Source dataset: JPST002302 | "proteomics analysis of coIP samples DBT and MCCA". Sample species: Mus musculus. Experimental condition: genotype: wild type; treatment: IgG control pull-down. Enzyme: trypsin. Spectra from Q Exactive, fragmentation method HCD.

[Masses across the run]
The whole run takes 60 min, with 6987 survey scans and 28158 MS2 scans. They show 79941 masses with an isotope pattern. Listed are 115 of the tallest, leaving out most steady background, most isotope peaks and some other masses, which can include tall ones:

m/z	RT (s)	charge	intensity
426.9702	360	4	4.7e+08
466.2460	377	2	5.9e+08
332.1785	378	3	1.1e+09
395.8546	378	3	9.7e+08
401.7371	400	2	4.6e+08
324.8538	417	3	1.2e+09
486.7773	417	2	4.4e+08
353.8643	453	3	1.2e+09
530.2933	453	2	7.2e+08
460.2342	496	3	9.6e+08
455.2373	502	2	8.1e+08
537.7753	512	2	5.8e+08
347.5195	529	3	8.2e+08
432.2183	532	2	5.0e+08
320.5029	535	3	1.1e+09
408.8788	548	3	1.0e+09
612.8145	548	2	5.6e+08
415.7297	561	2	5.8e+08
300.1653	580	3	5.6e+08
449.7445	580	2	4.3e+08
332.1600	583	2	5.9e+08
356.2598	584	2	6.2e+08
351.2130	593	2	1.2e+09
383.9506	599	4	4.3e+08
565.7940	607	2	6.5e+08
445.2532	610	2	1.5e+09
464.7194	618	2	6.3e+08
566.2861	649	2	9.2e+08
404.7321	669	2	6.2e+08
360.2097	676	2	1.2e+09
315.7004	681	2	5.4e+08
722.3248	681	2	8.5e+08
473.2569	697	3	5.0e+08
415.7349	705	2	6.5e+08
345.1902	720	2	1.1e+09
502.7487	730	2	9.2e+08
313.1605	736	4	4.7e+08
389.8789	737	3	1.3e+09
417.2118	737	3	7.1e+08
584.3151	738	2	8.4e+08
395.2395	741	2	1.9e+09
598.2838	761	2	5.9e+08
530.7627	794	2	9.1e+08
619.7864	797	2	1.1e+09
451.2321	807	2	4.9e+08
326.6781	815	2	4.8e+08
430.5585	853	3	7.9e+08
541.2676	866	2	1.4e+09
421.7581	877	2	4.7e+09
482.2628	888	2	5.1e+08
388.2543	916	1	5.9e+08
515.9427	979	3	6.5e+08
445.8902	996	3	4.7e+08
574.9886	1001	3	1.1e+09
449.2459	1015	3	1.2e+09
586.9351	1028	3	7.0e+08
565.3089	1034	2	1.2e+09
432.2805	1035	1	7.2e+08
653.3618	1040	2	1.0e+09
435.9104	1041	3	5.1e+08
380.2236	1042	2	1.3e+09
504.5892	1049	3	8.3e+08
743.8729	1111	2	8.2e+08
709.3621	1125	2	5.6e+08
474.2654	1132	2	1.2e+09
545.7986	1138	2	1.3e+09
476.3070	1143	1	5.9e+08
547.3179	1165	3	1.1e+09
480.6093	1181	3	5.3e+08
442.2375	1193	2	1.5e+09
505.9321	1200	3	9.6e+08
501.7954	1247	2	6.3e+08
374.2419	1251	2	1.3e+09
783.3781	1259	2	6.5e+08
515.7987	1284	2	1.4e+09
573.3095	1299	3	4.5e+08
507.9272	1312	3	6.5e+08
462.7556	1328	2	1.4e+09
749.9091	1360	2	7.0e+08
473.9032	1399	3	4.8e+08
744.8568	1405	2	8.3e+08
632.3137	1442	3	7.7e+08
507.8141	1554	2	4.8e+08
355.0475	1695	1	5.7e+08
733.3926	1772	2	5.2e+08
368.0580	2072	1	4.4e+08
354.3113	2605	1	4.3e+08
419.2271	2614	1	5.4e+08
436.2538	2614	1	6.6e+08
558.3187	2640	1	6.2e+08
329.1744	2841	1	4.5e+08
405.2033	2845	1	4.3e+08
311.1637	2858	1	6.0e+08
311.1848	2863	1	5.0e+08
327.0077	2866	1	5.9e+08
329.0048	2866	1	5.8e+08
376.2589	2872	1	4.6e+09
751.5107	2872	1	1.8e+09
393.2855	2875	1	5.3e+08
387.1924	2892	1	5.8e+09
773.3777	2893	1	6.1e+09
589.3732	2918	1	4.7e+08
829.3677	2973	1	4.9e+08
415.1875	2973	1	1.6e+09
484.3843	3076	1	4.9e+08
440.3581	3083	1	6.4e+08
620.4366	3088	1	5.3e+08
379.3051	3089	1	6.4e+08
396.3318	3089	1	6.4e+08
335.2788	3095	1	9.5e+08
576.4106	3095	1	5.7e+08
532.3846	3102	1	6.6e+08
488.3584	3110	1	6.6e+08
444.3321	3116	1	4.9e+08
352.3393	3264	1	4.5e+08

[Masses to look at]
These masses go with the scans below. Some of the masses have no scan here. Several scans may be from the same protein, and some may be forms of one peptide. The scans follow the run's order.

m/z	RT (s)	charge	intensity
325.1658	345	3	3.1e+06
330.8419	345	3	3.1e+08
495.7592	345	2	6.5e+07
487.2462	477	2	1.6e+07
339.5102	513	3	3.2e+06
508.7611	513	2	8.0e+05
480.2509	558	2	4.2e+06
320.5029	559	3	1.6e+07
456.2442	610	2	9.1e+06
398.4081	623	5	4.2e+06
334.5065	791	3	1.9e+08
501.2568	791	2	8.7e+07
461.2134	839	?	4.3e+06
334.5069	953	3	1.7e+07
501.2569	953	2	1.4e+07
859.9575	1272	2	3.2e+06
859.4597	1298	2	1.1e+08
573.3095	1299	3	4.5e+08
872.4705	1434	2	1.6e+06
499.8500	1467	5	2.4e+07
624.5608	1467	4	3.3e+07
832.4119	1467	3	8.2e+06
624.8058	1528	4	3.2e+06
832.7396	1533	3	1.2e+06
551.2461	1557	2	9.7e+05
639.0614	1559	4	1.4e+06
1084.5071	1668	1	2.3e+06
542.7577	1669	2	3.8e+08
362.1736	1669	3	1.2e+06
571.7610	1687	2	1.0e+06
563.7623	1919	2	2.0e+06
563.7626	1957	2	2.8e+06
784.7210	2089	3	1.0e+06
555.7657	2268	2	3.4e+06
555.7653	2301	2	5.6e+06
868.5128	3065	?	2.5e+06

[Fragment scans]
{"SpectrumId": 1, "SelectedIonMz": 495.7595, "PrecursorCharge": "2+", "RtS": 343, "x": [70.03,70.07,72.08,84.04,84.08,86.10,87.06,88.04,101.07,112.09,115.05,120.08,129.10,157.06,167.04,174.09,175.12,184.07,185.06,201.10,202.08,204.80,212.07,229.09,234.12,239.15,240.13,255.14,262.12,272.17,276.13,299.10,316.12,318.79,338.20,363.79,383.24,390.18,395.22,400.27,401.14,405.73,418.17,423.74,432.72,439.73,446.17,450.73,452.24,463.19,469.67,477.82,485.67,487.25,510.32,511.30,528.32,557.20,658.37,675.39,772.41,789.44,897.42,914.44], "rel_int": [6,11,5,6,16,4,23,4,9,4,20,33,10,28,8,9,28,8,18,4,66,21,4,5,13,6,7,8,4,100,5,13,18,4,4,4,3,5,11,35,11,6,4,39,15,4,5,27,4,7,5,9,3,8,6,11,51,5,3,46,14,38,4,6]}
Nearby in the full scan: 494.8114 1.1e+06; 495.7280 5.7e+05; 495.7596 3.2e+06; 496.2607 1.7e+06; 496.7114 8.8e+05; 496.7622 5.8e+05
Call: SNNFQKPR (99%)
From: Myosin-6 (Myh6, Q02566) (or a close relative)
Interpreted peaks: {"70.07": "imm(P)", "84.04": "imm(Q-17)", "84.08": "imm(K-17)", "87.06": "imm(N)", "101.07": "imm(Q)", "112.09": "imm(R-17)", "120.08": "imm(F)", "174.09": "a2", "175.12": "y1", "184.07": "b2-18", "185.06": "b2-17", "201.10": "internal-NN-28", "202.08": "b2", "229.09": "internal-NN", "234.12": "internal-NF-28", "255.14": "y2-17", "262.12": "internal-NF", "272.17": "y2", "276.13": "internal-FQ", "299.10": "b3-17", "316.12": "b3", "338.20": "y5^2", "383.24": "y3-17", "390.18": "internal-NFQ", "395.22": "y6^2", "400.27": "y3", "446.17": "b4-17", "452.24": "y7^2", "463.19": "b4", "487.25": "parent-17^2", "510.32": "y4-18", "511.30": "y4-17", "528.32": "y4", "658.37": "y5-17", "675.39": "y5", "772.41": "y6-17", "789.44": "y6"}

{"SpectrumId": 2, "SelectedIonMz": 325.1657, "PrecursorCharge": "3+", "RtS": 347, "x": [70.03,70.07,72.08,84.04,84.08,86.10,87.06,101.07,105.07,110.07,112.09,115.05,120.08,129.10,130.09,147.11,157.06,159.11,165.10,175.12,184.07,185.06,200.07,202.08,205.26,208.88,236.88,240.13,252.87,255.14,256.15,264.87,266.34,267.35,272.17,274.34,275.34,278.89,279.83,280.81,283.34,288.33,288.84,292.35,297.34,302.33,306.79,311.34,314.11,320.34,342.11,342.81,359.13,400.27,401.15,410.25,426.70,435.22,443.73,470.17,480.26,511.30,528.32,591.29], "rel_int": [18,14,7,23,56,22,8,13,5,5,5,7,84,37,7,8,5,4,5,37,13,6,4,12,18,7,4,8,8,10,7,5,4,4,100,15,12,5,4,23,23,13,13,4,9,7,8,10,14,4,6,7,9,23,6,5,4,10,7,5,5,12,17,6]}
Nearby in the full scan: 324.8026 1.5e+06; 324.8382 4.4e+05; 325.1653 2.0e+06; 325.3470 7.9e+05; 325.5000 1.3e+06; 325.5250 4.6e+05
Compared with scan 1, the neutral mass is about 17.03 Da lighter. The peaks in common include that scan's b2, y1, y2, y3 and y4. Shifted by that mass, divided by the ion's charge: scan 1's y7^2 to 443.73.
Call: SNN(-nh3)FQKPR (55%) / SN(-nh3)NFQKPR (5%) / SNNFQ(-nh3)KPR (5%) / anything else (35%)
From: Myosin-6 (Myh6, Q02566) (or a close relative), if the peptide is right
Interpreted peaks (top candidate): {"70.07": "imm(P)", "84.04": "imm(Q-17)", "84.08": "imm(K-17)", "87.06": "imm(N)", "101.07": "imm(Q)", "112.09": "imm(R-17)", "120.08": "imm(F)", "175.12": "y1", "184.07": "b2-18", "185.06": "b2-17", "202.08": "b2", "255.14": "y2-17", "256.15": "y4-17^2", "272.17": "y2", "359.13": "internal-NN(-nh3)F", "400.27": "y3", "435.22": "y7-17^2", "443.73": "y7^2", "511.30": "y4-17", "528.32": "y4"}

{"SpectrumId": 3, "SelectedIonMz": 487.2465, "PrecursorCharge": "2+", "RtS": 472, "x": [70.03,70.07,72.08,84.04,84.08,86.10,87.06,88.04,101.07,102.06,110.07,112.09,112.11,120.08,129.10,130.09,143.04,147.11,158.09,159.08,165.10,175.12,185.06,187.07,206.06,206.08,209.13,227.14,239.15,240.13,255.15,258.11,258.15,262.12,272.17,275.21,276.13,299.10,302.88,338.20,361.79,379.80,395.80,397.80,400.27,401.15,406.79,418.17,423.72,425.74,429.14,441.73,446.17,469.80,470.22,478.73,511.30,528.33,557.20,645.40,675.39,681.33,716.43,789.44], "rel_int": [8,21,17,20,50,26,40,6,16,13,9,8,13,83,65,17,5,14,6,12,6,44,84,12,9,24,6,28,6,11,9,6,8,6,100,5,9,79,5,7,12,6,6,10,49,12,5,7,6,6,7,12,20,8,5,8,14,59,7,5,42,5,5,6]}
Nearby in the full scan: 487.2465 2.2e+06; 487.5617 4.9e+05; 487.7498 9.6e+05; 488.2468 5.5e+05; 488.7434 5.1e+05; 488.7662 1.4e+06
Compared with scan 1, this peptide measures about 17.03 Da lighter. Recurring here: that scan's y1, y2, y3, y4, y5, y5^2 and y6. Shifted by that mass: that scan's b2 to 185.06, b3 to 299.10, b4 to 446.17.
Call: SN(-nh3)NFQKPR (75%) / anything else (25%)
From: Myosin-6 (Myh6, Q02566) (or a close relative), if the peptide is right
Interpreted peaks: {"70.07": "imm(P)", "84.04": "imm(Q-17)", "84.08": "imm(K-17)", "87.06": "imm(N)", "101.07": "imm(Q)", "112.09": "imm(R-17)", "120.08": "imm(F)", "158.09": "y1-17", "175.12": "y1", "185.06": "b2", "255.15": "y2-17", "262.12": "internal-NF", "272.17": "y2", "276.13": "internal-FQ", "299.10": "b3", "338.20": "y5^2", "400.27": "y3", "418.17": "a4", "429.14": "b4-17", "446.17": "b4", "478.73": "parent-17^2", "511.30": "y4-17", "528.33": "y4", "557.20": "b5-17", "675.39": "y5", "789.44": "y6"}

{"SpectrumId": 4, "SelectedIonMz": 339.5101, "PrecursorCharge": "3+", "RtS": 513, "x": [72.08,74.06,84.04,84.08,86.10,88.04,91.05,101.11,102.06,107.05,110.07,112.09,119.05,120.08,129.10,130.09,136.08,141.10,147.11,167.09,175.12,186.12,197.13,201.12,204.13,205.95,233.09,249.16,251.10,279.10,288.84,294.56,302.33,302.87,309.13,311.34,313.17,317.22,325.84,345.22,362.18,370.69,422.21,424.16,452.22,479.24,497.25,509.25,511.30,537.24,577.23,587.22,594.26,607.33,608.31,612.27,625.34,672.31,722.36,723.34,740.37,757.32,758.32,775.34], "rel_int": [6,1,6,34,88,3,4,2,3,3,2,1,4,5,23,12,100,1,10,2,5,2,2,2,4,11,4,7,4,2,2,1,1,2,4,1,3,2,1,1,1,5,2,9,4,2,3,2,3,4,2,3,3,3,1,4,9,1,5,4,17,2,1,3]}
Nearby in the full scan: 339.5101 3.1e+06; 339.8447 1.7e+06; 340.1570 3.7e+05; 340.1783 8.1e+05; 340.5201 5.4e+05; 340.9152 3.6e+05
Call: LYDNH(cam)LGK (90%)
From: Myosin-6 (Myh6, Q02566) (or a close relative)
Interpreted peaks: {"74.06": "y1^2", "84.08": "imm(K-17)", "86.10": "imm(L/I)", "88.04": "imm(D)", "101.11": "imm(K)", "110.07": "imm(H)", "129.10": "y1-18", "130.09": "y1-17", "136.08": "imm(Y)", "147.11": "y1", "186.12": "y2-18", "204.13": "y2", "249.16": "a2", "251.10": "internal-YD-28", "279.10": "internal-YD", "309.13": "internal-NH(cam)", "313.17": "y5^2", "317.22": "y3", "362.18": "y6-17^2", "370.69": "y6^2", "422.21": "internal-NH(cam)L", "424.16": "internal-DNH(cam)", "452.22": "y7^2", "479.24": "internal-NH(cam)LG", "511.30": "y4", "537.24": "internal-DNH(cam)L", "587.22": "internal-YDNH(cam)", "608.31": "y5-17", "625.34": "y5", "722.36": "y6-18", "723.34": "y6-17", "740.37": "y6"}

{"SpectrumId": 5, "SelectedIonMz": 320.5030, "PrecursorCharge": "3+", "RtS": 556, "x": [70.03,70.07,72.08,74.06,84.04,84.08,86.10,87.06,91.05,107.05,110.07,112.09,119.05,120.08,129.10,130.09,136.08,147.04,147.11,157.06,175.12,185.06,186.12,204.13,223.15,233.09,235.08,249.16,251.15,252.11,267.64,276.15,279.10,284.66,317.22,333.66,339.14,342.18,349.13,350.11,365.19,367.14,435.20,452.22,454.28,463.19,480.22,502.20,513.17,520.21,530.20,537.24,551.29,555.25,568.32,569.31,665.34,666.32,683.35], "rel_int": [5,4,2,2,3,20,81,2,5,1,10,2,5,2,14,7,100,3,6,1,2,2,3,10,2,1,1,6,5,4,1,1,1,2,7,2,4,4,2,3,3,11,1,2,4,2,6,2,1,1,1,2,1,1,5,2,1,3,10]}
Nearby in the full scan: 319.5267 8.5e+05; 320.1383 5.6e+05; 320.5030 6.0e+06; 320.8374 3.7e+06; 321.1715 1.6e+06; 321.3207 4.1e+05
Relative to scan 4, this peptide measures about 57.02 Da lighter. Shared peaks include scan 4's y1, y1^2, y2 and y3. Shifted by that mass, divided by the ion's charge: that scan's y4 to 454.28, y5 to 568.32, y5^2 to 284.66, y6 to 683.35, y6^2 to 342.18.
Call: LYDNHLGK (99%)
From: Myosin-6 (Myh6, Q02566) (or a close relative)
Interpreted peaks: {"74.06": "y1^2", "84.08": "imm(K-17)", "86.10": "imm(L/I)", "87.06": "imm(N)", "110.07": "imm(H)", "129.10": "y1-18", "130.09": "y1-17", "136.08": "imm(Y)", "147.11": "y1", "186.12": "y2-18", "204.13": "y2", "223.15": "internal-HL-28", "249.16": "a2", "251.15": "internal-HL", "252.11": "internal-NH", "276.15": "y5-17^2", "279.10": "internal-YD", "284.66": "y5^2", "317.22": "y3", "333.66": "y6-17^2", "342.18": "y6^2", "365.19": "internal-NHL", "367.14": "internal-DNH", "454.28": "y4", "480.22": "internal-DNHL", "530.20": "internal-YDNH", "551.29": "y5-17", "568.32": "y5", "665.34": "y6-18", "666.32": "y6-17", "683.35": "y6"}

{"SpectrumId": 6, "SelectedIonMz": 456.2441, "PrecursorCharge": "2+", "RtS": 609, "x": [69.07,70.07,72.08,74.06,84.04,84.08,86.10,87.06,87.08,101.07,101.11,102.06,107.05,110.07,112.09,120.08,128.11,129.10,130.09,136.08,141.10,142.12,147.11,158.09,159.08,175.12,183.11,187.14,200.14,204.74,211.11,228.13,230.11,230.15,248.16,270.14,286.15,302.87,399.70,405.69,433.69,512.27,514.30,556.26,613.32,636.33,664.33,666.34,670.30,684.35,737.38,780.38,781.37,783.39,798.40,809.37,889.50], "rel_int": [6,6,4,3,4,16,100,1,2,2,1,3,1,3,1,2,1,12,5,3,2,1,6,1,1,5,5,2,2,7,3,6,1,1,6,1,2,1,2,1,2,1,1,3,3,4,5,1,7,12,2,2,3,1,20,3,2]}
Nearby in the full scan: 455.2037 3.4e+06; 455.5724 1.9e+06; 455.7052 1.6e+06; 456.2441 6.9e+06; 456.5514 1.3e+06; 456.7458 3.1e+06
Call: INATLETK with a sodium ion in place of a proton (+21.982 Da); the site is not settled (90%)
From: Myosin-6 (Myh6, Q02566) (or a close relative)
Interpreted peaks: {"74.06": "imm(T)", "84.08": "imm(K-17)", "86.10": "imm(L/I)", "87.06": "imm(N)", "101.11": "imm(K)", "129.10": "y1-18", "130.09": "y1-17", "147.11": "y1", "200.14": "a2", "211.11": "b2-17", "228.13": "b2", "230.15": "y2-18", "248.16": "y2", "399.70": "y7^2", "512.27": "y4", "613.32": "y5", "636.33": "a6", "664.33": "b6", "666.34": "y6-18", "684.35": "y6", "780.38": "y7-18", "781.37": "y7-17", "798.40": "y7"}

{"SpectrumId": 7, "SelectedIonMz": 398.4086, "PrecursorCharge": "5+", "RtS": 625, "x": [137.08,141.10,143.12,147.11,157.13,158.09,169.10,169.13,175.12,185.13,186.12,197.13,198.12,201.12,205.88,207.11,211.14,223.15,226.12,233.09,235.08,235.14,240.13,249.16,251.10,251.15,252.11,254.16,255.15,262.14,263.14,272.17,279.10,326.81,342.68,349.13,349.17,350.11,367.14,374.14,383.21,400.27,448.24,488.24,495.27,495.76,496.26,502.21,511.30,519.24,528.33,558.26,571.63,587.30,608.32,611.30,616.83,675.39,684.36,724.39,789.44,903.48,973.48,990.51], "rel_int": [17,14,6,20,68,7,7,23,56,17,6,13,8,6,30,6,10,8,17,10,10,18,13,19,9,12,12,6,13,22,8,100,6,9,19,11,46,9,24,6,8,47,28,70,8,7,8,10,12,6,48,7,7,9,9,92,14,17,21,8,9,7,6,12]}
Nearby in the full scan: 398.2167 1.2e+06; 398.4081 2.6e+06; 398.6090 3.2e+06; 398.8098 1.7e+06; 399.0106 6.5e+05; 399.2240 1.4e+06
Compared with scan 1, this peptide measures about 997.50 Da heavier. Recurring here: scan 1's y1, y2, y3, y4, y5 and y6.
Call: LYDNHLGK(cam)SNNFQKPR (70%) / anything else (30%)
From: Myosin-6 (Myh6, Q02566) (or a close relative), if the peptide is right
Interpreted peaks: {"158.09": "y1-17", "175.12": "y1", "249.16": "a2", "254.16": "y2-18", "255.15": "y2-17", "272.17": "y2", "367.14": "internal-DNH", "400.27": "y3", "495.76": "y8^2", "496.26": "y8^2 isotope", "511.30": "y4-17", "528.33": "y4", "608.32": "y10-17^2", "616.83": "y10^2", "675.39": "y5", "789.44": "y6", "903.48": "y7", "973.48": "y8-17", "990.51": "y8"}

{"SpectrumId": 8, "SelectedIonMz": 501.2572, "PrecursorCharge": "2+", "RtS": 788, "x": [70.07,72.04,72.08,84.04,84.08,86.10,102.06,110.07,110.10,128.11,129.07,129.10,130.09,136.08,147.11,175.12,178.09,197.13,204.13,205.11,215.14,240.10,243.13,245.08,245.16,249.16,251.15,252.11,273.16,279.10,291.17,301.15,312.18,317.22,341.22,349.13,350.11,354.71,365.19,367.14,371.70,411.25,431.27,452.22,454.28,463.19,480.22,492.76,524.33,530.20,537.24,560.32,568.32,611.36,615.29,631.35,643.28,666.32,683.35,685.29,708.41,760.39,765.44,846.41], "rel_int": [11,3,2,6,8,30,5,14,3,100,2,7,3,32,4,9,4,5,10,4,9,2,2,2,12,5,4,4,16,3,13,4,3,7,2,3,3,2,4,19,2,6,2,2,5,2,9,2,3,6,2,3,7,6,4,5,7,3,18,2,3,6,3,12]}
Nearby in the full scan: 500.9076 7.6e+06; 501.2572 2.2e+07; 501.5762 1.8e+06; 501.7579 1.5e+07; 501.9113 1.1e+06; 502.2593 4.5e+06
Compared with scan 4, the neutral mass is about 15.01 Da lighter. The peaks in common include scan 4's y1, y2 and y3.
Call: (ac)-LYDNHLGK (85%) / anything else (15%)
From: Myosin-6 (Myh6, Q02566) (or a close relative)
Interpreted peaks: {"84.08": "imm(K-17)", "86.10": "imm(L/I)", "110.07": "imm(H)", "128.11": "a1", "129.10": "y1-18", "130.09": "y1-17", "136.08": "imm(Y)", "147.11": "y1", "204.13": "y2", "251.15": "internal-HL", "252.11": "internal-NH", "279.10": "internal-YD", "291.17": "a2", "301.15": "b2-18", "317.22": "y3", "365.19": "internal-NHL", "367.14": "internal-DNH", "454.28": "y4", "480.22": "internal-DNHL", "530.20": "internal-YDNH", "568.32": "y5", "666.32": "y6-17", "683.35": "y6", "685.29": "b5", "846.41": "y7"}

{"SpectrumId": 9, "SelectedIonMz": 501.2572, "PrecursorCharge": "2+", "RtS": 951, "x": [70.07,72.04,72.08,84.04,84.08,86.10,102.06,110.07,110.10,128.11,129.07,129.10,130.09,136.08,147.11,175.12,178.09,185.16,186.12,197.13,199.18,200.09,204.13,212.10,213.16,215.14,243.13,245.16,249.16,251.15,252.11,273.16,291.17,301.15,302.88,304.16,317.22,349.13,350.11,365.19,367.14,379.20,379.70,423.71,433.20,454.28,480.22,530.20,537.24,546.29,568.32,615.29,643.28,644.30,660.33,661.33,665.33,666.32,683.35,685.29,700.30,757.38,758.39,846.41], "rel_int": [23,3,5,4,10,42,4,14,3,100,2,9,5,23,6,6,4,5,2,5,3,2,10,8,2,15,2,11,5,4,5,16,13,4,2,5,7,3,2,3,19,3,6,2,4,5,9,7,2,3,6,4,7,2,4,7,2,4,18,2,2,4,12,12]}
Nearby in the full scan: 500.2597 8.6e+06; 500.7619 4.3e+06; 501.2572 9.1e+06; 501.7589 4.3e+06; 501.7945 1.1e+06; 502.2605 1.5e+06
Same precursor as scan 8, but 3 min later. The peaks in common include that scan's b5, y1, y2, y3, y4, y5, y6 and y7.
Call: (ac)-LYDNHLGK (85%) / anything else (15%)
From: Myosin-6 (Myh6, Q02566) (or a close relative)
Interpreted peaks: {"84.08": "imm(K-17)", "86.10": "imm(L/I)", "110.07": "imm(H)", "128.11": "a1", "129.10": "y1-18", "130.09": "y1-17", "136.08": "imm(Y)", "147.11": "y1", "186.12": "y2-18", "204.13": "y2", "251.15": "internal-HL", "252.11": "internal-NH", "291.17": "a2", "301.15": "b2-18", "317.22": "y3", "365.19": "internal-NHL", "367.14": "internal-DNH", "423.71": "y7^2", "454.28": "y4", "480.22": "internal-DNHL", "530.20": "internal-YDNH", "568.32": "y5", "665.33": "y6-18", "666.32": "y6-17", "683.35": "y6", "685.29": "b5", "846.41": "y7"}

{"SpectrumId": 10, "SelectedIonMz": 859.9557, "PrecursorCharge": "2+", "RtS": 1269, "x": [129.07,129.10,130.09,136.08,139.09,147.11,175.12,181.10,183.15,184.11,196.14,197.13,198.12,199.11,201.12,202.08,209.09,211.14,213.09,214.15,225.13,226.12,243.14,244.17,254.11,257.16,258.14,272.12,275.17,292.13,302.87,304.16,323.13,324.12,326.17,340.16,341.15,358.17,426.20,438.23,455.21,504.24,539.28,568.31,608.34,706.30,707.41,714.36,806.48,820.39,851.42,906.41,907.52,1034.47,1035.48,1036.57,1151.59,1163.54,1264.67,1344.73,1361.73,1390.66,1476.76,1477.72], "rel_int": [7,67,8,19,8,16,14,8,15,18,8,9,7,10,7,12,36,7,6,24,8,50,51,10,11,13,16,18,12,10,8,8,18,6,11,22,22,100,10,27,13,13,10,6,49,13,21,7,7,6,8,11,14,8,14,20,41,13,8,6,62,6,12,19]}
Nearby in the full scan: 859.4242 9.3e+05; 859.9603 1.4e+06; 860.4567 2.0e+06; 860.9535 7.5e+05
Call: NKDPLN(deam)ETVVGLYQK (99%)
From: Myosin-6 (Myh6, Q02566) (or a close relative)
Interpreted peaks: {"129.10": "y1-18", "130.09": "y1-17", "136.08": "imm(Y)", "147.11": "y1", "183.15": "internal-PL-28", "201.12": "internal-TV", "211.14": "internal-PL", "213.09": "internal-DP", "225.13": "b2-18", "226.12": "b2-17", "243.14": "b2", "257.16": "y2-18", "258.14": "y2-17", "275.17": "y2", "292.13": "internal-YQ", "326.17": "internal-DPL", "340.16": "b3-18", "341.15": "b3-17", "358.17": "b3", "438.23": "y3", "455.21": "internal-PLN(deam)E", "568.31": "b5", "608.34": "y5", "707.41": "y6", "806.48": "y7", "907.52": "y8", "1036.57": "y9", "1151.59": "y10", "1264.67": "y11", "1361.73": "y12", "1476.76": "y13"}

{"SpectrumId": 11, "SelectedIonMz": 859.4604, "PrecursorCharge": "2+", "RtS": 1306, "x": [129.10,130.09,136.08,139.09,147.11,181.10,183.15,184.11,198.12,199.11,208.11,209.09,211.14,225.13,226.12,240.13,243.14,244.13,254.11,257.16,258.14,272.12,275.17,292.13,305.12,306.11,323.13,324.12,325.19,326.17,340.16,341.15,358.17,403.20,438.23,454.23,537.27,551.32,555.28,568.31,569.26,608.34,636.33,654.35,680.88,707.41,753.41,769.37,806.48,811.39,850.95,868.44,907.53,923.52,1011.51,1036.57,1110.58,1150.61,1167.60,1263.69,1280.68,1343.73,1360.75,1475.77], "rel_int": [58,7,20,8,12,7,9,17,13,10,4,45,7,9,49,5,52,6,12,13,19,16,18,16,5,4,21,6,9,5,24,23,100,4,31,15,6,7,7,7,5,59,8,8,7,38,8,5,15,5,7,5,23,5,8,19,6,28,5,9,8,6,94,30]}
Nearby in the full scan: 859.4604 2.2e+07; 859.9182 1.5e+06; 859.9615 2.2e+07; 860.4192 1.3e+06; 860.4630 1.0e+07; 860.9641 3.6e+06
Relative to scan 10, this peptide measures about 0.99 Da lighter. Shared peaks include that scan's y1, y2, y3, y5, y6, y7, y8 and y9. Moved by the same mass: that scan's y10 to 1150.61, y11 to 1263.69, y12 to 1360.75, y13 to 1475.77.
Call: NKDPLNETVVGLYQK (99%)
From: Myosin-6 (Myh6, Q02566) (or a close relative)
Interpreted peaks: {"129.10": "y1-18", "130.09": "y1-17", "136.08": "imm(Y)", "147.11": "y1", "183.15": "internal-PL-28", "211.14": "internal-PL", "225.13": "b2-18", "226.12": "b2-17", "243.14": "b2", "244.13": "internal-KD", "257.16": "y2-18", "258.14": "y2-17", "275.17": "y2", "292.13": "internal-YQ", "325.19": "internal-PLN", "326.17": "internal-DPL", "340.16": "b3-18", "341.15": "b3-17", "358.17": "b3", "438.23": "y3", "454.23": "internal-PLNE", "551.32": "y4", "555.28": "internal-PLNET", "568.31": "b5", "608.34": "y5", "654.35": "internal-PLNETV", "680.88": "y12^2", "707.41": "y6", "806.48": "y7", "811.39": "b7", "850.95": "parent-17^2", "907.53": "y8", "1011.51": "b9", "1036.57": "y9", "1110.58": "b10", "1150.61": "y10", "1167.60": "b11", "1263.69": "y11", "1280.68": "b12", "1343.73": "y12-17", "1360.75": "y12", "1475.77": "y13"}

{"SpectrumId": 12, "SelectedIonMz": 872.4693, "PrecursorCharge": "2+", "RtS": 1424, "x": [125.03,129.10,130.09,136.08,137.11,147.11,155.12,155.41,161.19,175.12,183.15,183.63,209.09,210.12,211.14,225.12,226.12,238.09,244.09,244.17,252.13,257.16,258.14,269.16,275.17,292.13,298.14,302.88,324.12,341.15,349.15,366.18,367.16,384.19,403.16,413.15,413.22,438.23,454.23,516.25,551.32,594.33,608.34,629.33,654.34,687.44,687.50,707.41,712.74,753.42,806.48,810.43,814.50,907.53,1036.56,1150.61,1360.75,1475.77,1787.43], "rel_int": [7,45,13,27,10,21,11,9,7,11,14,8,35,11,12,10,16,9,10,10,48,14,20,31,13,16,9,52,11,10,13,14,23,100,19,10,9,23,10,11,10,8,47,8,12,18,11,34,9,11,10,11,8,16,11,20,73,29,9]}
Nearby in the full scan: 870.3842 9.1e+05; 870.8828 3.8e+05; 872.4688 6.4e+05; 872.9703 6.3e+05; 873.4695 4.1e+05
Against scan 11, this peptide measures about 26.02 Da heavier. Recurring here: scan 11's y5, y6, y7, y8, y9, y10, y12 and y13. Shifted by that mass: scan 11's b2 to 269.16, b3 to 384.19, b5 to 594.33.
Call: (+26)-NKDPLNETVVGLYQK (90%)
From: Myosin-6 (Myh6, Q02566) (or a close relative)
Interpreted peaks: {"129.10": "y1-18", "130.09": "y1-17", "136.08": "imm(Y)", "147.11": "y1", "183.15": "internal-PL-28", "211.14": "internal-PL", "244.09": "internal-NE", "252.13": "b2-17", "257.16": "y2-18", "258.14": "y2-17", "269.16": "b2", "275.17": "y2", "292.13": "internal-YQ", "366.18": "b3-18", "367.16": "b3-17", "384.19": "b3", "438.23": "y3", "454.23": "internal-PLNE", "551.32": "y4", "594.33": "b5", "608.34": "y5", "654.34": "internal-PLNETV", "707.41": "y6", "806.48": "y7", "907.53": "y8", "1036.56": "y9", "1150.61": "y10", "1360.75": "y12", "1475.77": "y13"}

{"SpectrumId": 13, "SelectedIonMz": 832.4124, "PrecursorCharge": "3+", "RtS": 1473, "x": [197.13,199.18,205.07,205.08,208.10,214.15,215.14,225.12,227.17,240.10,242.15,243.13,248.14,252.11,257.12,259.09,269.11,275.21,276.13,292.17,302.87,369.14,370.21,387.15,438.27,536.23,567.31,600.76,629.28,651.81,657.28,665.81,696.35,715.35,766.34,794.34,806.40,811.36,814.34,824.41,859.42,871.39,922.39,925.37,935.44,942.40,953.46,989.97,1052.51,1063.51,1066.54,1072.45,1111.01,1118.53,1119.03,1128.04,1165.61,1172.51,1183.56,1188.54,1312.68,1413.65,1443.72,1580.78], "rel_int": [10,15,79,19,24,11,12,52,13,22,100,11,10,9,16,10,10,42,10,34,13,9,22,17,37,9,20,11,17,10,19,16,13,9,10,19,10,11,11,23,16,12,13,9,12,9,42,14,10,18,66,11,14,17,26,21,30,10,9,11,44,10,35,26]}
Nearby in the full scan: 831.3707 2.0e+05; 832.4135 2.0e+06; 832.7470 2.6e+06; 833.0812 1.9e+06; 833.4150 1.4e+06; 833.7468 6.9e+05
Call: LQQFFNHHMFVLEQEEYKK (99%)
From: Myosin-6 (Myh6, Q02566) (or a close relative)
Interpreted peaks: {"214.15": "a2", "215.14": "internal-LE-28", "225.12": "b2-17", "242.15": "b2", "243.13": "internal-LE", "248.14": "internal-QF-28", "252.11": "internal-NH", "257.12": "internal-QQ", "259.09": "internal-EE", "269.11": "internal-HM", "275.21": "y2", "276.13": "internal-QF", "292.17": "internal-YK", "369.14": "internal-EQE-18", "370.21": "b3", "387.15": "internal-EQE", "438.27": "y3", "536.23": "internal-FNHH", "567.31": "y4", "665.81": "b10^2", "696.35": "y5", "715.35": "b11^2", "806.40": "y6-18", "824.41": "y6", "859.42": "y13^2", "935.44": "y7-18", "953.46": "y7", "989.97": "y15^2", "1052.51": "b8", "1063.51": "y16^2", "1066.54": "y8", "1111.01": "b17^2", "1118.53": "y17-18^2", "1119.03": "y17-17^2", "1165.61": "y9", "1183.56": "b9", "1312.68": "y10", "1443.72": "y11", "1580.78": "y12"}

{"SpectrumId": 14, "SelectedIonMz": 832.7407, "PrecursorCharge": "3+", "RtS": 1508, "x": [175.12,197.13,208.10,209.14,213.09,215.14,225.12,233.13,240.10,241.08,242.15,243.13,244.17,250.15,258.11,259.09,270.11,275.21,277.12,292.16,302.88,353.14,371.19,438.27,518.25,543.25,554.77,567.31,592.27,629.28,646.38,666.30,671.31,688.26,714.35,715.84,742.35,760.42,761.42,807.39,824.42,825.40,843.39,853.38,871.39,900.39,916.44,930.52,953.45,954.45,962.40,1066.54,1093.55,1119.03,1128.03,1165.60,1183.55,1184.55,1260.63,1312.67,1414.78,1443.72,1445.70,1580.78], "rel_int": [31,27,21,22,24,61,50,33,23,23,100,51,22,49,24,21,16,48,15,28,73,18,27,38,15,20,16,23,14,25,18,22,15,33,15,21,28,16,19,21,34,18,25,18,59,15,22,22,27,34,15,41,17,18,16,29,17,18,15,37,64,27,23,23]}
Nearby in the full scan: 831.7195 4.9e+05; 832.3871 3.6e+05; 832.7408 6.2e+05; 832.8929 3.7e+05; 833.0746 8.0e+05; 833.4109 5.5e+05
Compared with scan 13, the neutral mass is about 0.98 Da heavier. Shared peaks include scan 13's y4, y6, y7, y8, y9, y10, y11 and y12. Shifted by that mass, divided by the ion's charge: scan 13's b3 to 371.19, b9 to 1184.55, b10^2 to 666.30, b11^2 to 715.84.
Call: LQQ(deam)FFNHHMFVLEQEEYKK (98%)
From: Myosin-6 (Myh6, Q02566) (or a close relative)
Interpreted peaks: {"225.12": "b2-17", "242.15": "b2", "275.21": "y2", "371.19": "b3", "438.27": "y3", "567.31": "y4", "666.30": "b10^2", "715.84": "b11^2", "807.39": "y6-17", "824.42": "y6", "916.44": "b7", "953.45": "y7", "1066.54": "y8", "1119.03": "y17-18^2", "1128.03": "y17^2", "1165.60": "y9", "1183.55": "y18-17^2", "1184.55": "b9", "1312.67": "y10", "1443.72": "y11", "1580.78": "y12"}

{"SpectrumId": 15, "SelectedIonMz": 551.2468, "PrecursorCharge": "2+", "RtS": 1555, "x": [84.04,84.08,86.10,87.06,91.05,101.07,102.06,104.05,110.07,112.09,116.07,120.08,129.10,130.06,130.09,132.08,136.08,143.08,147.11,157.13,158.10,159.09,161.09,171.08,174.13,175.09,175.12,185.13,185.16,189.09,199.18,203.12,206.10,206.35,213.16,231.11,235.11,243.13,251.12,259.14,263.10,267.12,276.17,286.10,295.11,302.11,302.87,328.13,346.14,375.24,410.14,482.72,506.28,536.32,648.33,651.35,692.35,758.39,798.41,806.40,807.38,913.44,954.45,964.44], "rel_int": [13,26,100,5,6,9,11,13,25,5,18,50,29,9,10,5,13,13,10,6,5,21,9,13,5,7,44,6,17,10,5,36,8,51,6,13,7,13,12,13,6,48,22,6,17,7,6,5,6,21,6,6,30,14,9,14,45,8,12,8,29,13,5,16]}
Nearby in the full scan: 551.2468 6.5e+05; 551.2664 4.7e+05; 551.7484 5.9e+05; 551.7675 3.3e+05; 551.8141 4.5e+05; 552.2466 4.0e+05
Call: M(ox)FN(deam)WMVTR (99%)
From: Myosin-6 (Myh6, Q02566) (or a close relative)
Interpreted peaks: {"104.05": "imm(M)", "112.09": "imm(R-17)", "120.08": "imm(F)", "159.09": "imm(W)", "175.12": "y1", "231.11": "b2-64", "259.14": "y2-17", "267.12": "a2", "276.17": "y2", "295.11": "b2", "346.14": "b3-64", "375.24": "y3", "410.14": "b3", "506.28": "y4", "692.35": "y5", "807.38": "y6", "954.45": "y7"}

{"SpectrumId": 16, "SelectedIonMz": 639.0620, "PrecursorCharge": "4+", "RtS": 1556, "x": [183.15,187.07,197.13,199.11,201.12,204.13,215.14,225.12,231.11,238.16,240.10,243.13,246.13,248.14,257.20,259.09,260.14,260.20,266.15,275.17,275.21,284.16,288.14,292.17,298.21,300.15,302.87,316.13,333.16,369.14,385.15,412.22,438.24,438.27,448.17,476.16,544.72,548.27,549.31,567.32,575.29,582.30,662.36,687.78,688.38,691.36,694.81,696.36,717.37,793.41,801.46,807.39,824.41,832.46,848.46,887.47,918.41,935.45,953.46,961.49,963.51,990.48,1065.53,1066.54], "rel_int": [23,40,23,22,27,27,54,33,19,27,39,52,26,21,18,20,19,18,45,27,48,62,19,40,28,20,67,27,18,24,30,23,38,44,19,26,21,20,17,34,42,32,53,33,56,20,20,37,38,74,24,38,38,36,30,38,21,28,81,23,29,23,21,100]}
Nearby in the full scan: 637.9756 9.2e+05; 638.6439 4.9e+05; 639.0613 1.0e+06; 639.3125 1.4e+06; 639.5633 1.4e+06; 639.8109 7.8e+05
Relative to scan 13, the neutral mass is about 58.00 Da heavier. Shared peaks include that scan's y2, y3, y4, y5, y6, y7 and y8. Shifted by that mass, divided by the ion's charge: that scan's b10^2 to 694.81.
Call: (ac)-LQQFFNHHM(ox)FVLEQEEYKK (85%) / anything else (15%)
From: Myosin-6 (Myh6, Q02566) (or a close relative)
Interpreted peaks: {"257.20": "y2-18", "266.15": "b2-18", "275.21": "y2", "284.16": "b2", "412.22": "b3", "438.24": "y10^3", "438.27": "y3", "549.31": "y4-18", "567.32": "y4", "694.81": "b10^2", "696.36": "y5", "807.39": "y6-17", "824.41": "y6", "935.45": "y7-18", "953.46": "y7", "1066.54": "y8"}

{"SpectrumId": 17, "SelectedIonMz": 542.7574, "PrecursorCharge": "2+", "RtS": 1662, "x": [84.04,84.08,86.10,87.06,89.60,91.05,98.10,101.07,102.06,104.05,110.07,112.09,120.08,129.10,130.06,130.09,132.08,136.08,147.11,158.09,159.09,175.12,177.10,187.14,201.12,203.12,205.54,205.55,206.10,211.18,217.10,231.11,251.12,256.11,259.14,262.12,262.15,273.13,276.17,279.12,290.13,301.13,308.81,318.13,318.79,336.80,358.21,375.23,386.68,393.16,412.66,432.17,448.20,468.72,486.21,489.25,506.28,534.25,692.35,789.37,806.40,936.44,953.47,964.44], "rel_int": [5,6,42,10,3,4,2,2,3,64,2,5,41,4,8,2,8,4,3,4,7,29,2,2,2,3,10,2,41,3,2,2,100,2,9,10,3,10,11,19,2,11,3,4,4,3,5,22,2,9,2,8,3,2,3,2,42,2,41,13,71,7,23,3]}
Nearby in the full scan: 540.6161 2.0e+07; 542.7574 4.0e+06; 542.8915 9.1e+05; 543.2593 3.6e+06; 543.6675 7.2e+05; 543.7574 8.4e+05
Against scan 15, the neutral mass is about 16.98 Da lighter. The peaks in common include that scan's y1, y2, y3, y4 and y5. Shifted by that mass: scan 15's b3 to 393.16.
Call: MFNWMVTR (99%)
From: Myosin-6 (Myh6, Q02566) (or a close relative)
Interpreted peaks: {"87.06": "imm(N)", "104.05": "imm(M)", "112.09": "imm(R-17)", "120.08": "imm(F)", "158.09": "y1-17", "159.09": "imm(W)", "175.12": "y1", "201.12": "internal-VT", "203.12": "internal-MV-28", "231.11": "internal-MV", "251.12": "a2", "259.14": "y2-17", "262.12": "internal-FN", "273.13": "internal-NW-28", "276.17": "y2", "279.12": "b2", "290.13": "internal-WM-28", "301.13": "internal-NW", "318.13": "internal-WM", "358.21": "y3-17", "375.23": "y3", "393.16": "b3", "432.17": "internal-NWM", "448.20": "internal-FNW", "468.72": "y7-17^2", "489.25": "y4-17", "506.28": "y4", "534.25": "parent-17^2", "692.35": "y5", "789.37": "y6-17", "806.40": "y6", "936.44": "y7-17", "953.47": "y7"}

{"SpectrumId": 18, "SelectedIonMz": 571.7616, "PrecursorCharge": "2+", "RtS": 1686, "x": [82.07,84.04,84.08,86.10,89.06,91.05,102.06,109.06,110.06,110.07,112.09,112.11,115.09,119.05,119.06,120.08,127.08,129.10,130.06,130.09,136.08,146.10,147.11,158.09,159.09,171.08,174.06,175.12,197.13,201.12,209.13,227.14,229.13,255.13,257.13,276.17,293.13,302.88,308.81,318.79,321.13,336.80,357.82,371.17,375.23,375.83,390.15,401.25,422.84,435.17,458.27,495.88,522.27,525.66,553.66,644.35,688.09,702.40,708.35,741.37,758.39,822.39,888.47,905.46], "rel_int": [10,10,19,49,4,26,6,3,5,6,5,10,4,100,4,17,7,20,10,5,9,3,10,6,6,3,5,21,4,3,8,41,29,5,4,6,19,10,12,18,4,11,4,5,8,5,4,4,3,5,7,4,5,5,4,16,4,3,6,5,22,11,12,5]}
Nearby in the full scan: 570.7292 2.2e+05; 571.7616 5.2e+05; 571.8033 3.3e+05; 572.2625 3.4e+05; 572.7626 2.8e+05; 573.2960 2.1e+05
Relative to scan 15, this peptide measures about 41.03 Da heavier. The peaks in common include scan 15's y1, y2 and y3.
Call: (ac)-MFNWM(ox)VTR (75%) / anything else (25%)
From: Myosin-6 (Myh6, Q02566) (or a close relative), if the peptide is right
Interpreted peaks: {"112.09": "imm(R-17)", "120.08": "imm(F)", "158.09": "y1-17", "159.09": "imm(W)", "174.06": "b1", "175.12": "y1", "276.17": "y2", "293.13": "a2", "321.13": "b2", "375.23": "y3", "435.17": "b3", "458.27": "y4-64", "522.27": "y4", "644.35": "y5-64", "708.35": "y5", "758.39": "y6-64", "822.39": "y6", "905.46": "y7-64"}

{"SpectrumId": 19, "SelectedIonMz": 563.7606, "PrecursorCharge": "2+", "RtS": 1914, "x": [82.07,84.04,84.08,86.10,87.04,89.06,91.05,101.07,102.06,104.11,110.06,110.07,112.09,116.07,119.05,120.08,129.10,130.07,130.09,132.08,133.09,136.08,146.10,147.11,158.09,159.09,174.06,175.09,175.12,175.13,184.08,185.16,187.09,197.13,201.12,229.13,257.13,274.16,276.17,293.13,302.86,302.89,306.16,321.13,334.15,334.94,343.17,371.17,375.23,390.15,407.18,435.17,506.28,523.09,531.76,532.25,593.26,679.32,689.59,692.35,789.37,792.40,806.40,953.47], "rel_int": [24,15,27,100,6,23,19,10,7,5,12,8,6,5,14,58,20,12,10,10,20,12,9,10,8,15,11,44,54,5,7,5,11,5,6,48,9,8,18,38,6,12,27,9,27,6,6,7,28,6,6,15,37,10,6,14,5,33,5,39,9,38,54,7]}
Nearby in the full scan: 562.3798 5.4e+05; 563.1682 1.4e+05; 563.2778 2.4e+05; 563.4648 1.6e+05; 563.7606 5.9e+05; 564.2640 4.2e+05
Compared with scan 15, this peptide measures about 25.03 Da heavier. Shared peaks include that scan's y1, y2, y3, y4 and y5. Moved by the same mass: scan 15's b3 to 435.17.
Call: (+26)-M(ox)FNWMVTR (90%)
From: Myosin-6 (Myh6, Q02566) (or a close relative)
Interpreted peaks: {"112.09": "imm(R-17)", "120.08": "imm(F)", "158.09": "y1-17", "159.09": "imm(W)", "174.06": "b1", "175.12": "y1", "257.13": "b2-64", "276.17": "y2", "293.13": "a2", "321.13": "b2", "371.17": "b3-64", "375.23": "y3", "407.18": "a3", "435.17": "b3", "506.28": "y4", "531.76": "parent-64^2", "692.35": "y5", "789.37": "y6-17", "806.40": "y6", "953.47": "y7"}

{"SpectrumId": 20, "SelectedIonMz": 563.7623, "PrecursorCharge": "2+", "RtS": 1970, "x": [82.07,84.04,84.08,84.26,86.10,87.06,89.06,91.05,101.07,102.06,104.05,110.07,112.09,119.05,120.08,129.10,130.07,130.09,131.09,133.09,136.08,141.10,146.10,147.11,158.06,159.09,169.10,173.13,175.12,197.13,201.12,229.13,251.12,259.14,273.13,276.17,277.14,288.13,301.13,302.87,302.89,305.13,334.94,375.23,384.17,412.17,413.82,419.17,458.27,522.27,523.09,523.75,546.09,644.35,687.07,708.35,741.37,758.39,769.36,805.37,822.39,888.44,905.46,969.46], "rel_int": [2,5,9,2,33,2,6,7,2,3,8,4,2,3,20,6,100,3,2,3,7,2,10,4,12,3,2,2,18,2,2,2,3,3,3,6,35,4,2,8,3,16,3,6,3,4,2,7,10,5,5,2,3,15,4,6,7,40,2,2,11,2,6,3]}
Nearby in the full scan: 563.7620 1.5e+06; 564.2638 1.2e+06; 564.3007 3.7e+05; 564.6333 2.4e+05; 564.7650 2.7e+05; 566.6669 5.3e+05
Same precursor as scan 19. A modification may sit on another residue here, which would move the fragments between the two sites. The peaks in common include that scan's y1, y2 and y3.
Call: (+26)-MFNWM(ox)VTR (85%) / anything else (15%)
From: Myosin-6 (Myh6, Q02566) (or a close relative)
Interpreted peaks: {"87.06": "imm(N)", "104.05": "imm(M)", "112.09": "imm(R-17)", "120.08": "imm(F)", "130.07": "a1", "158.06": "b1", "159.09": "imm(W)", "173.13": "internal-VT-28", "175.12": "y1", "201.12": "internal-VT", "259.14": "y2-17", "273.13": "internal-NW-28", "276.17": "y2", "277.14": "a2", "301.13": "internal-NW", "305.13": "b2", "375.23": "y3", "419.17": "b3", "458.27": "y4-64", "522.27": "y4", "644.35": "y5-64", "708.35": "y5", "758.39": "y6-64", "805.37": "y6-17", "822.39": "y6", "905.46": "y7-64", "969.46": "y7"}

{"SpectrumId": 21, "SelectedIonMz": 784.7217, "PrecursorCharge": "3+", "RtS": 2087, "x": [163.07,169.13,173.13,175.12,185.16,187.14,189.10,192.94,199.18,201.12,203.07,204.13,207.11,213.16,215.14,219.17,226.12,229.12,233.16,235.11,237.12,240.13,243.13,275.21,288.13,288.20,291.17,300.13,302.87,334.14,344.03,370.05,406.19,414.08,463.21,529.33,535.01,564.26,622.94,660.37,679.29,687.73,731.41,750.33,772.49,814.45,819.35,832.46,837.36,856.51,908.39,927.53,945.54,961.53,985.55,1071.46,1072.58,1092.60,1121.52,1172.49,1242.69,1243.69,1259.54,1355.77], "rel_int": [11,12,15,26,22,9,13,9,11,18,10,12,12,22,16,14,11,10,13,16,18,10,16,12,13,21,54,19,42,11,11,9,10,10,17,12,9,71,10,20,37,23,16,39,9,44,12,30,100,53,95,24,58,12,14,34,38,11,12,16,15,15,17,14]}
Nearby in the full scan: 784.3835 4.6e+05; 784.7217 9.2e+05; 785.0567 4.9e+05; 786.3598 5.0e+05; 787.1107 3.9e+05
Call: SSLKLMATLFSTYASADTGDSGK isolated at M+1 (99%)
From: Myosin-6 (Myh6, Q02566)
Interpreted peaks: {"173.13": "internal-SL-28", "187.14": "internal-TL-28", "201.12": "internal-SL", "203.07": "internal-DS", "204.13": "y2", "207.11": "internal-FS-28", "215.14": "internal-TL", "235.11": "internal-FS", "291.17": "y3", "406.19": "y4", "463.21": "y5", "529.33": "b5", "564.26": "y6", "660.37": "b6", "679.29": "y7", "731.41": "b7", "750.33": "y8", "814.45": "b8-18", "819.35": "y9-18", "832.46": "b8", "837.36": "y9", "908.39": "y10", "927.53": "b9-18", "945.54": "b9", "1071.46": "y11", "1092.60": "b10", "1259.54": "y13"}

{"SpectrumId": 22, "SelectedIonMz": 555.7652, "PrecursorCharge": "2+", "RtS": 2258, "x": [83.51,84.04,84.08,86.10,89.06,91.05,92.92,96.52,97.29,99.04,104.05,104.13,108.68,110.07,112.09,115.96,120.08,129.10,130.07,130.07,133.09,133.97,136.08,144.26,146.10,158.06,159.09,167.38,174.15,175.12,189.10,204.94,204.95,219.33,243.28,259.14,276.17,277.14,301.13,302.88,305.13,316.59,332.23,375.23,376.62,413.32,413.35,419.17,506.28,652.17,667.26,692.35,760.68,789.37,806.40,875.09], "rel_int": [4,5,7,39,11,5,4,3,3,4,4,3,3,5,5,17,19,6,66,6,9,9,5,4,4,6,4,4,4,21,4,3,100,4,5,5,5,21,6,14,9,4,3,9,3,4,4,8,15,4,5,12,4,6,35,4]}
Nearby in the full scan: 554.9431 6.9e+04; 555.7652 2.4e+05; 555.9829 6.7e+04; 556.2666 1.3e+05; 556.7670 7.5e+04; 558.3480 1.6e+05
Relative to scan 19, the neutral mass is about 15.99 Da lighter. Recurring here: scan 19's y1, y2, y3, y4, y5 and y6. Shifted by that mass: scan 19's b1 to 158.06, b2 to 305.13, b3 to 419.17.
Call: (+26)-MFNWMVTR (85%) / anything else (15%)
From: Myosin-6 (Myh6, Q02566) (or a close relative)
Interpreted peaks: {"104.05": "imm(M)", "112.09": "imm(R-17)", "120.08": "imm(F)", "130.07": "a1", "158.06": "b1", "159.09": "imm(W)", "175.12": "y1", "259.14": "y2-17", "276.17": "y2", "277.14": "a2", "301.13": "internal-NW", "305.13": "b2", "375.23": "y3", "419.17": "b3", "506.28": "y4", "692.35": "y5", "789.37": "y6-17", "806.40": "y6"}

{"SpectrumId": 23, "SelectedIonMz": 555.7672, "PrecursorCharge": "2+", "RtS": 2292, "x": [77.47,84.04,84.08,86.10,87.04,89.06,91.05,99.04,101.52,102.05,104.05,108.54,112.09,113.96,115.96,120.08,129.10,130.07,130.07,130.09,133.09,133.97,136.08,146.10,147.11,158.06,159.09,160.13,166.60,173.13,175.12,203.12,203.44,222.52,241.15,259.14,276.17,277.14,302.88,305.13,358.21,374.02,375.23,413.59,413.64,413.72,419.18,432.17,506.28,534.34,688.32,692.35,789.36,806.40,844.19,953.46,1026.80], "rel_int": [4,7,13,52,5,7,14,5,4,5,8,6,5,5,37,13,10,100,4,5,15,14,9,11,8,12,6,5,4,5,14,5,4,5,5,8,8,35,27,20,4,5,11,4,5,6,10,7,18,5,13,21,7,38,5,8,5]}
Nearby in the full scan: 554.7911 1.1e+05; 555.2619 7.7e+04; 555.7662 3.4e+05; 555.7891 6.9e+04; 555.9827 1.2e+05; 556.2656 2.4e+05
Same precursor as scan 22. Shared peaks include that scan's b2, b3, y1, y2, y3, y4, y5 and y6.
Call: (+26)-MFNWMVTR (90%)
From: Myosin-6 (Myh6, Q02566) (or a close relative)
Interpreted peaks: {"104.05": "imm(M)", "112.09": "imm(R-17)", "120.08": "imm(F)", "130.07": "a1", "158.06": "b1", "159.09": "imm(W)", "175.12": "y1", "259.14": "y2-17", "276.17": "y2", "277.14": "a2", "305.13": "b2", "358.21": "y3-17", "375.23": "y3", "419.18": "b3", "432.17": "internal-NWM", "506.28": "y4", "692.35": "y5", "789.36": "y6-17", "806.40": "y6", "953.46": "y7"}

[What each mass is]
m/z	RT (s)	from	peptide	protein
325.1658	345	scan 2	SNN(-nh3)FQKPR (uncertain)	Myh6 (or a close relative), if the peptide is right
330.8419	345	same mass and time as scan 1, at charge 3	SNNFQKPR	Myh6 (or a close relative)
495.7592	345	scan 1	SNNFQKPR	Myh6 (or a close relative)
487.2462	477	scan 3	SN(-nh3)NFQKPR (uncertain)	Myh6 (or a close relative), if the peptide is right
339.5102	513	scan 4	LYDNH(cam)LGK	Myh6 (or a close relative)
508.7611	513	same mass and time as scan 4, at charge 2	LYDNH(cam)LGK	Myh6 (or a close relative)
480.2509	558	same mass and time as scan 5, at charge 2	LYDNHLGK	Myh6 (or a close relative)
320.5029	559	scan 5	LYDNHLGK	Myh6 (or a close relative)
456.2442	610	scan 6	INATLETK, carrying a sodium ion in place of a proton (+21.982 Da) at an undetermined site	Myh6 (or a close relative)
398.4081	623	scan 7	LYDNHLGK(cam)SNNFQKPR (uncertain)	Myh6 (or a close relative), if the peptide is right
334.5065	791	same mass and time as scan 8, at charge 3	(ac)-LYDNHLGK	Myh6 (or a close relative)
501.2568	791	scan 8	(ac)-LYDNHLGK	Myh6 (or a close relative)
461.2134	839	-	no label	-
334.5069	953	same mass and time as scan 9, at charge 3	(ac)-LYDNHLGK	Myh6 (or a close relative)
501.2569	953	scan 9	(ac)-LYDNHLGK	Myh6 (or a close relative)
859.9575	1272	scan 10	NKDPLN(deam)ETVVGLYQK	Myh6 (or a close relative)
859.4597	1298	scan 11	NKDPLNETVVGLYQK	Myh6 (or a close relative)
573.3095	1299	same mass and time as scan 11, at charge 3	NKDPLNETVVGLYQK	Myh6 (or a close relative)
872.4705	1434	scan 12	(+26)-NKDPLNETVVGLYQK	Myh6 (or a close relative)
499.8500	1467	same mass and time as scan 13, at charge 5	LQQFFNHHMFVLEQEEYKK	Myh6 (or a close relative)
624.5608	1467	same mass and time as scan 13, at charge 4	LQQFFNHHMFVLEQEEYKK	Myh6 (or a close relative)
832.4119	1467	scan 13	LQQFFNHHMFVLEQEEYKK	Myh6 (or a close relative)
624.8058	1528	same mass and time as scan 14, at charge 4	LQQ(deam)FFNHHMFVLEQEEYKK	Myh6 (or a close relative)
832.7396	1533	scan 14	LQQ(deam)FFNHHMFVLEQEEYKK	Myh6 (or a close relative)
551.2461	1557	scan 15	M(ox)FN(deam)WMVTR	Myh6 (or a close relative)
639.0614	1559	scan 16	(ac)-LQQFFNHHM(ox)FVLEQEEYKK	Myh6 (or a close relative)
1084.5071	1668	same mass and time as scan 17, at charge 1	MFNWMVTR	Myh6 (or a close relative)
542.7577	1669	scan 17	MFNWMVTR	Myh6 (or a close relative)
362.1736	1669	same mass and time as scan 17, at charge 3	MFNWMVTR	Myh6 (or a close relative)
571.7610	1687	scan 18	(ac)-MFNWM(ox)VTR (uncertain)	Myh6 (or a close relative), if the peptide is right
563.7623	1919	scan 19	(+26)-M(ox)FNWMVTR	Myh6 (or a close relative)
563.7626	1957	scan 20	(+26)-MFNWM(ox)VTR	Myh6 (or a close relative)
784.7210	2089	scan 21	SSLKLMATLFSTYASADTGDSGK isolated at M+1	Myh6
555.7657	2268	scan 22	(+26)-MFNWMVTR	Myh6 (or a close relative)
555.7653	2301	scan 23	(+26)-MFNWMVTR	Myh6 (or a close relative)
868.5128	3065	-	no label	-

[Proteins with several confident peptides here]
- Scans 1, 4, 5, 6, 8, 9, 10, 11, 12, 13, 14, 15, 16, 17, 19, 20, 21, 22 and 23: 7 peptides of Myosin-6 (Myh6, Q02566). These scans cover residues 436-451, 486-504, 553-568 and 598-635 of its 1938 residues. 6 of the peptides could also come from a close relative. Scans 2, 3, 7 and 18 may belong here too.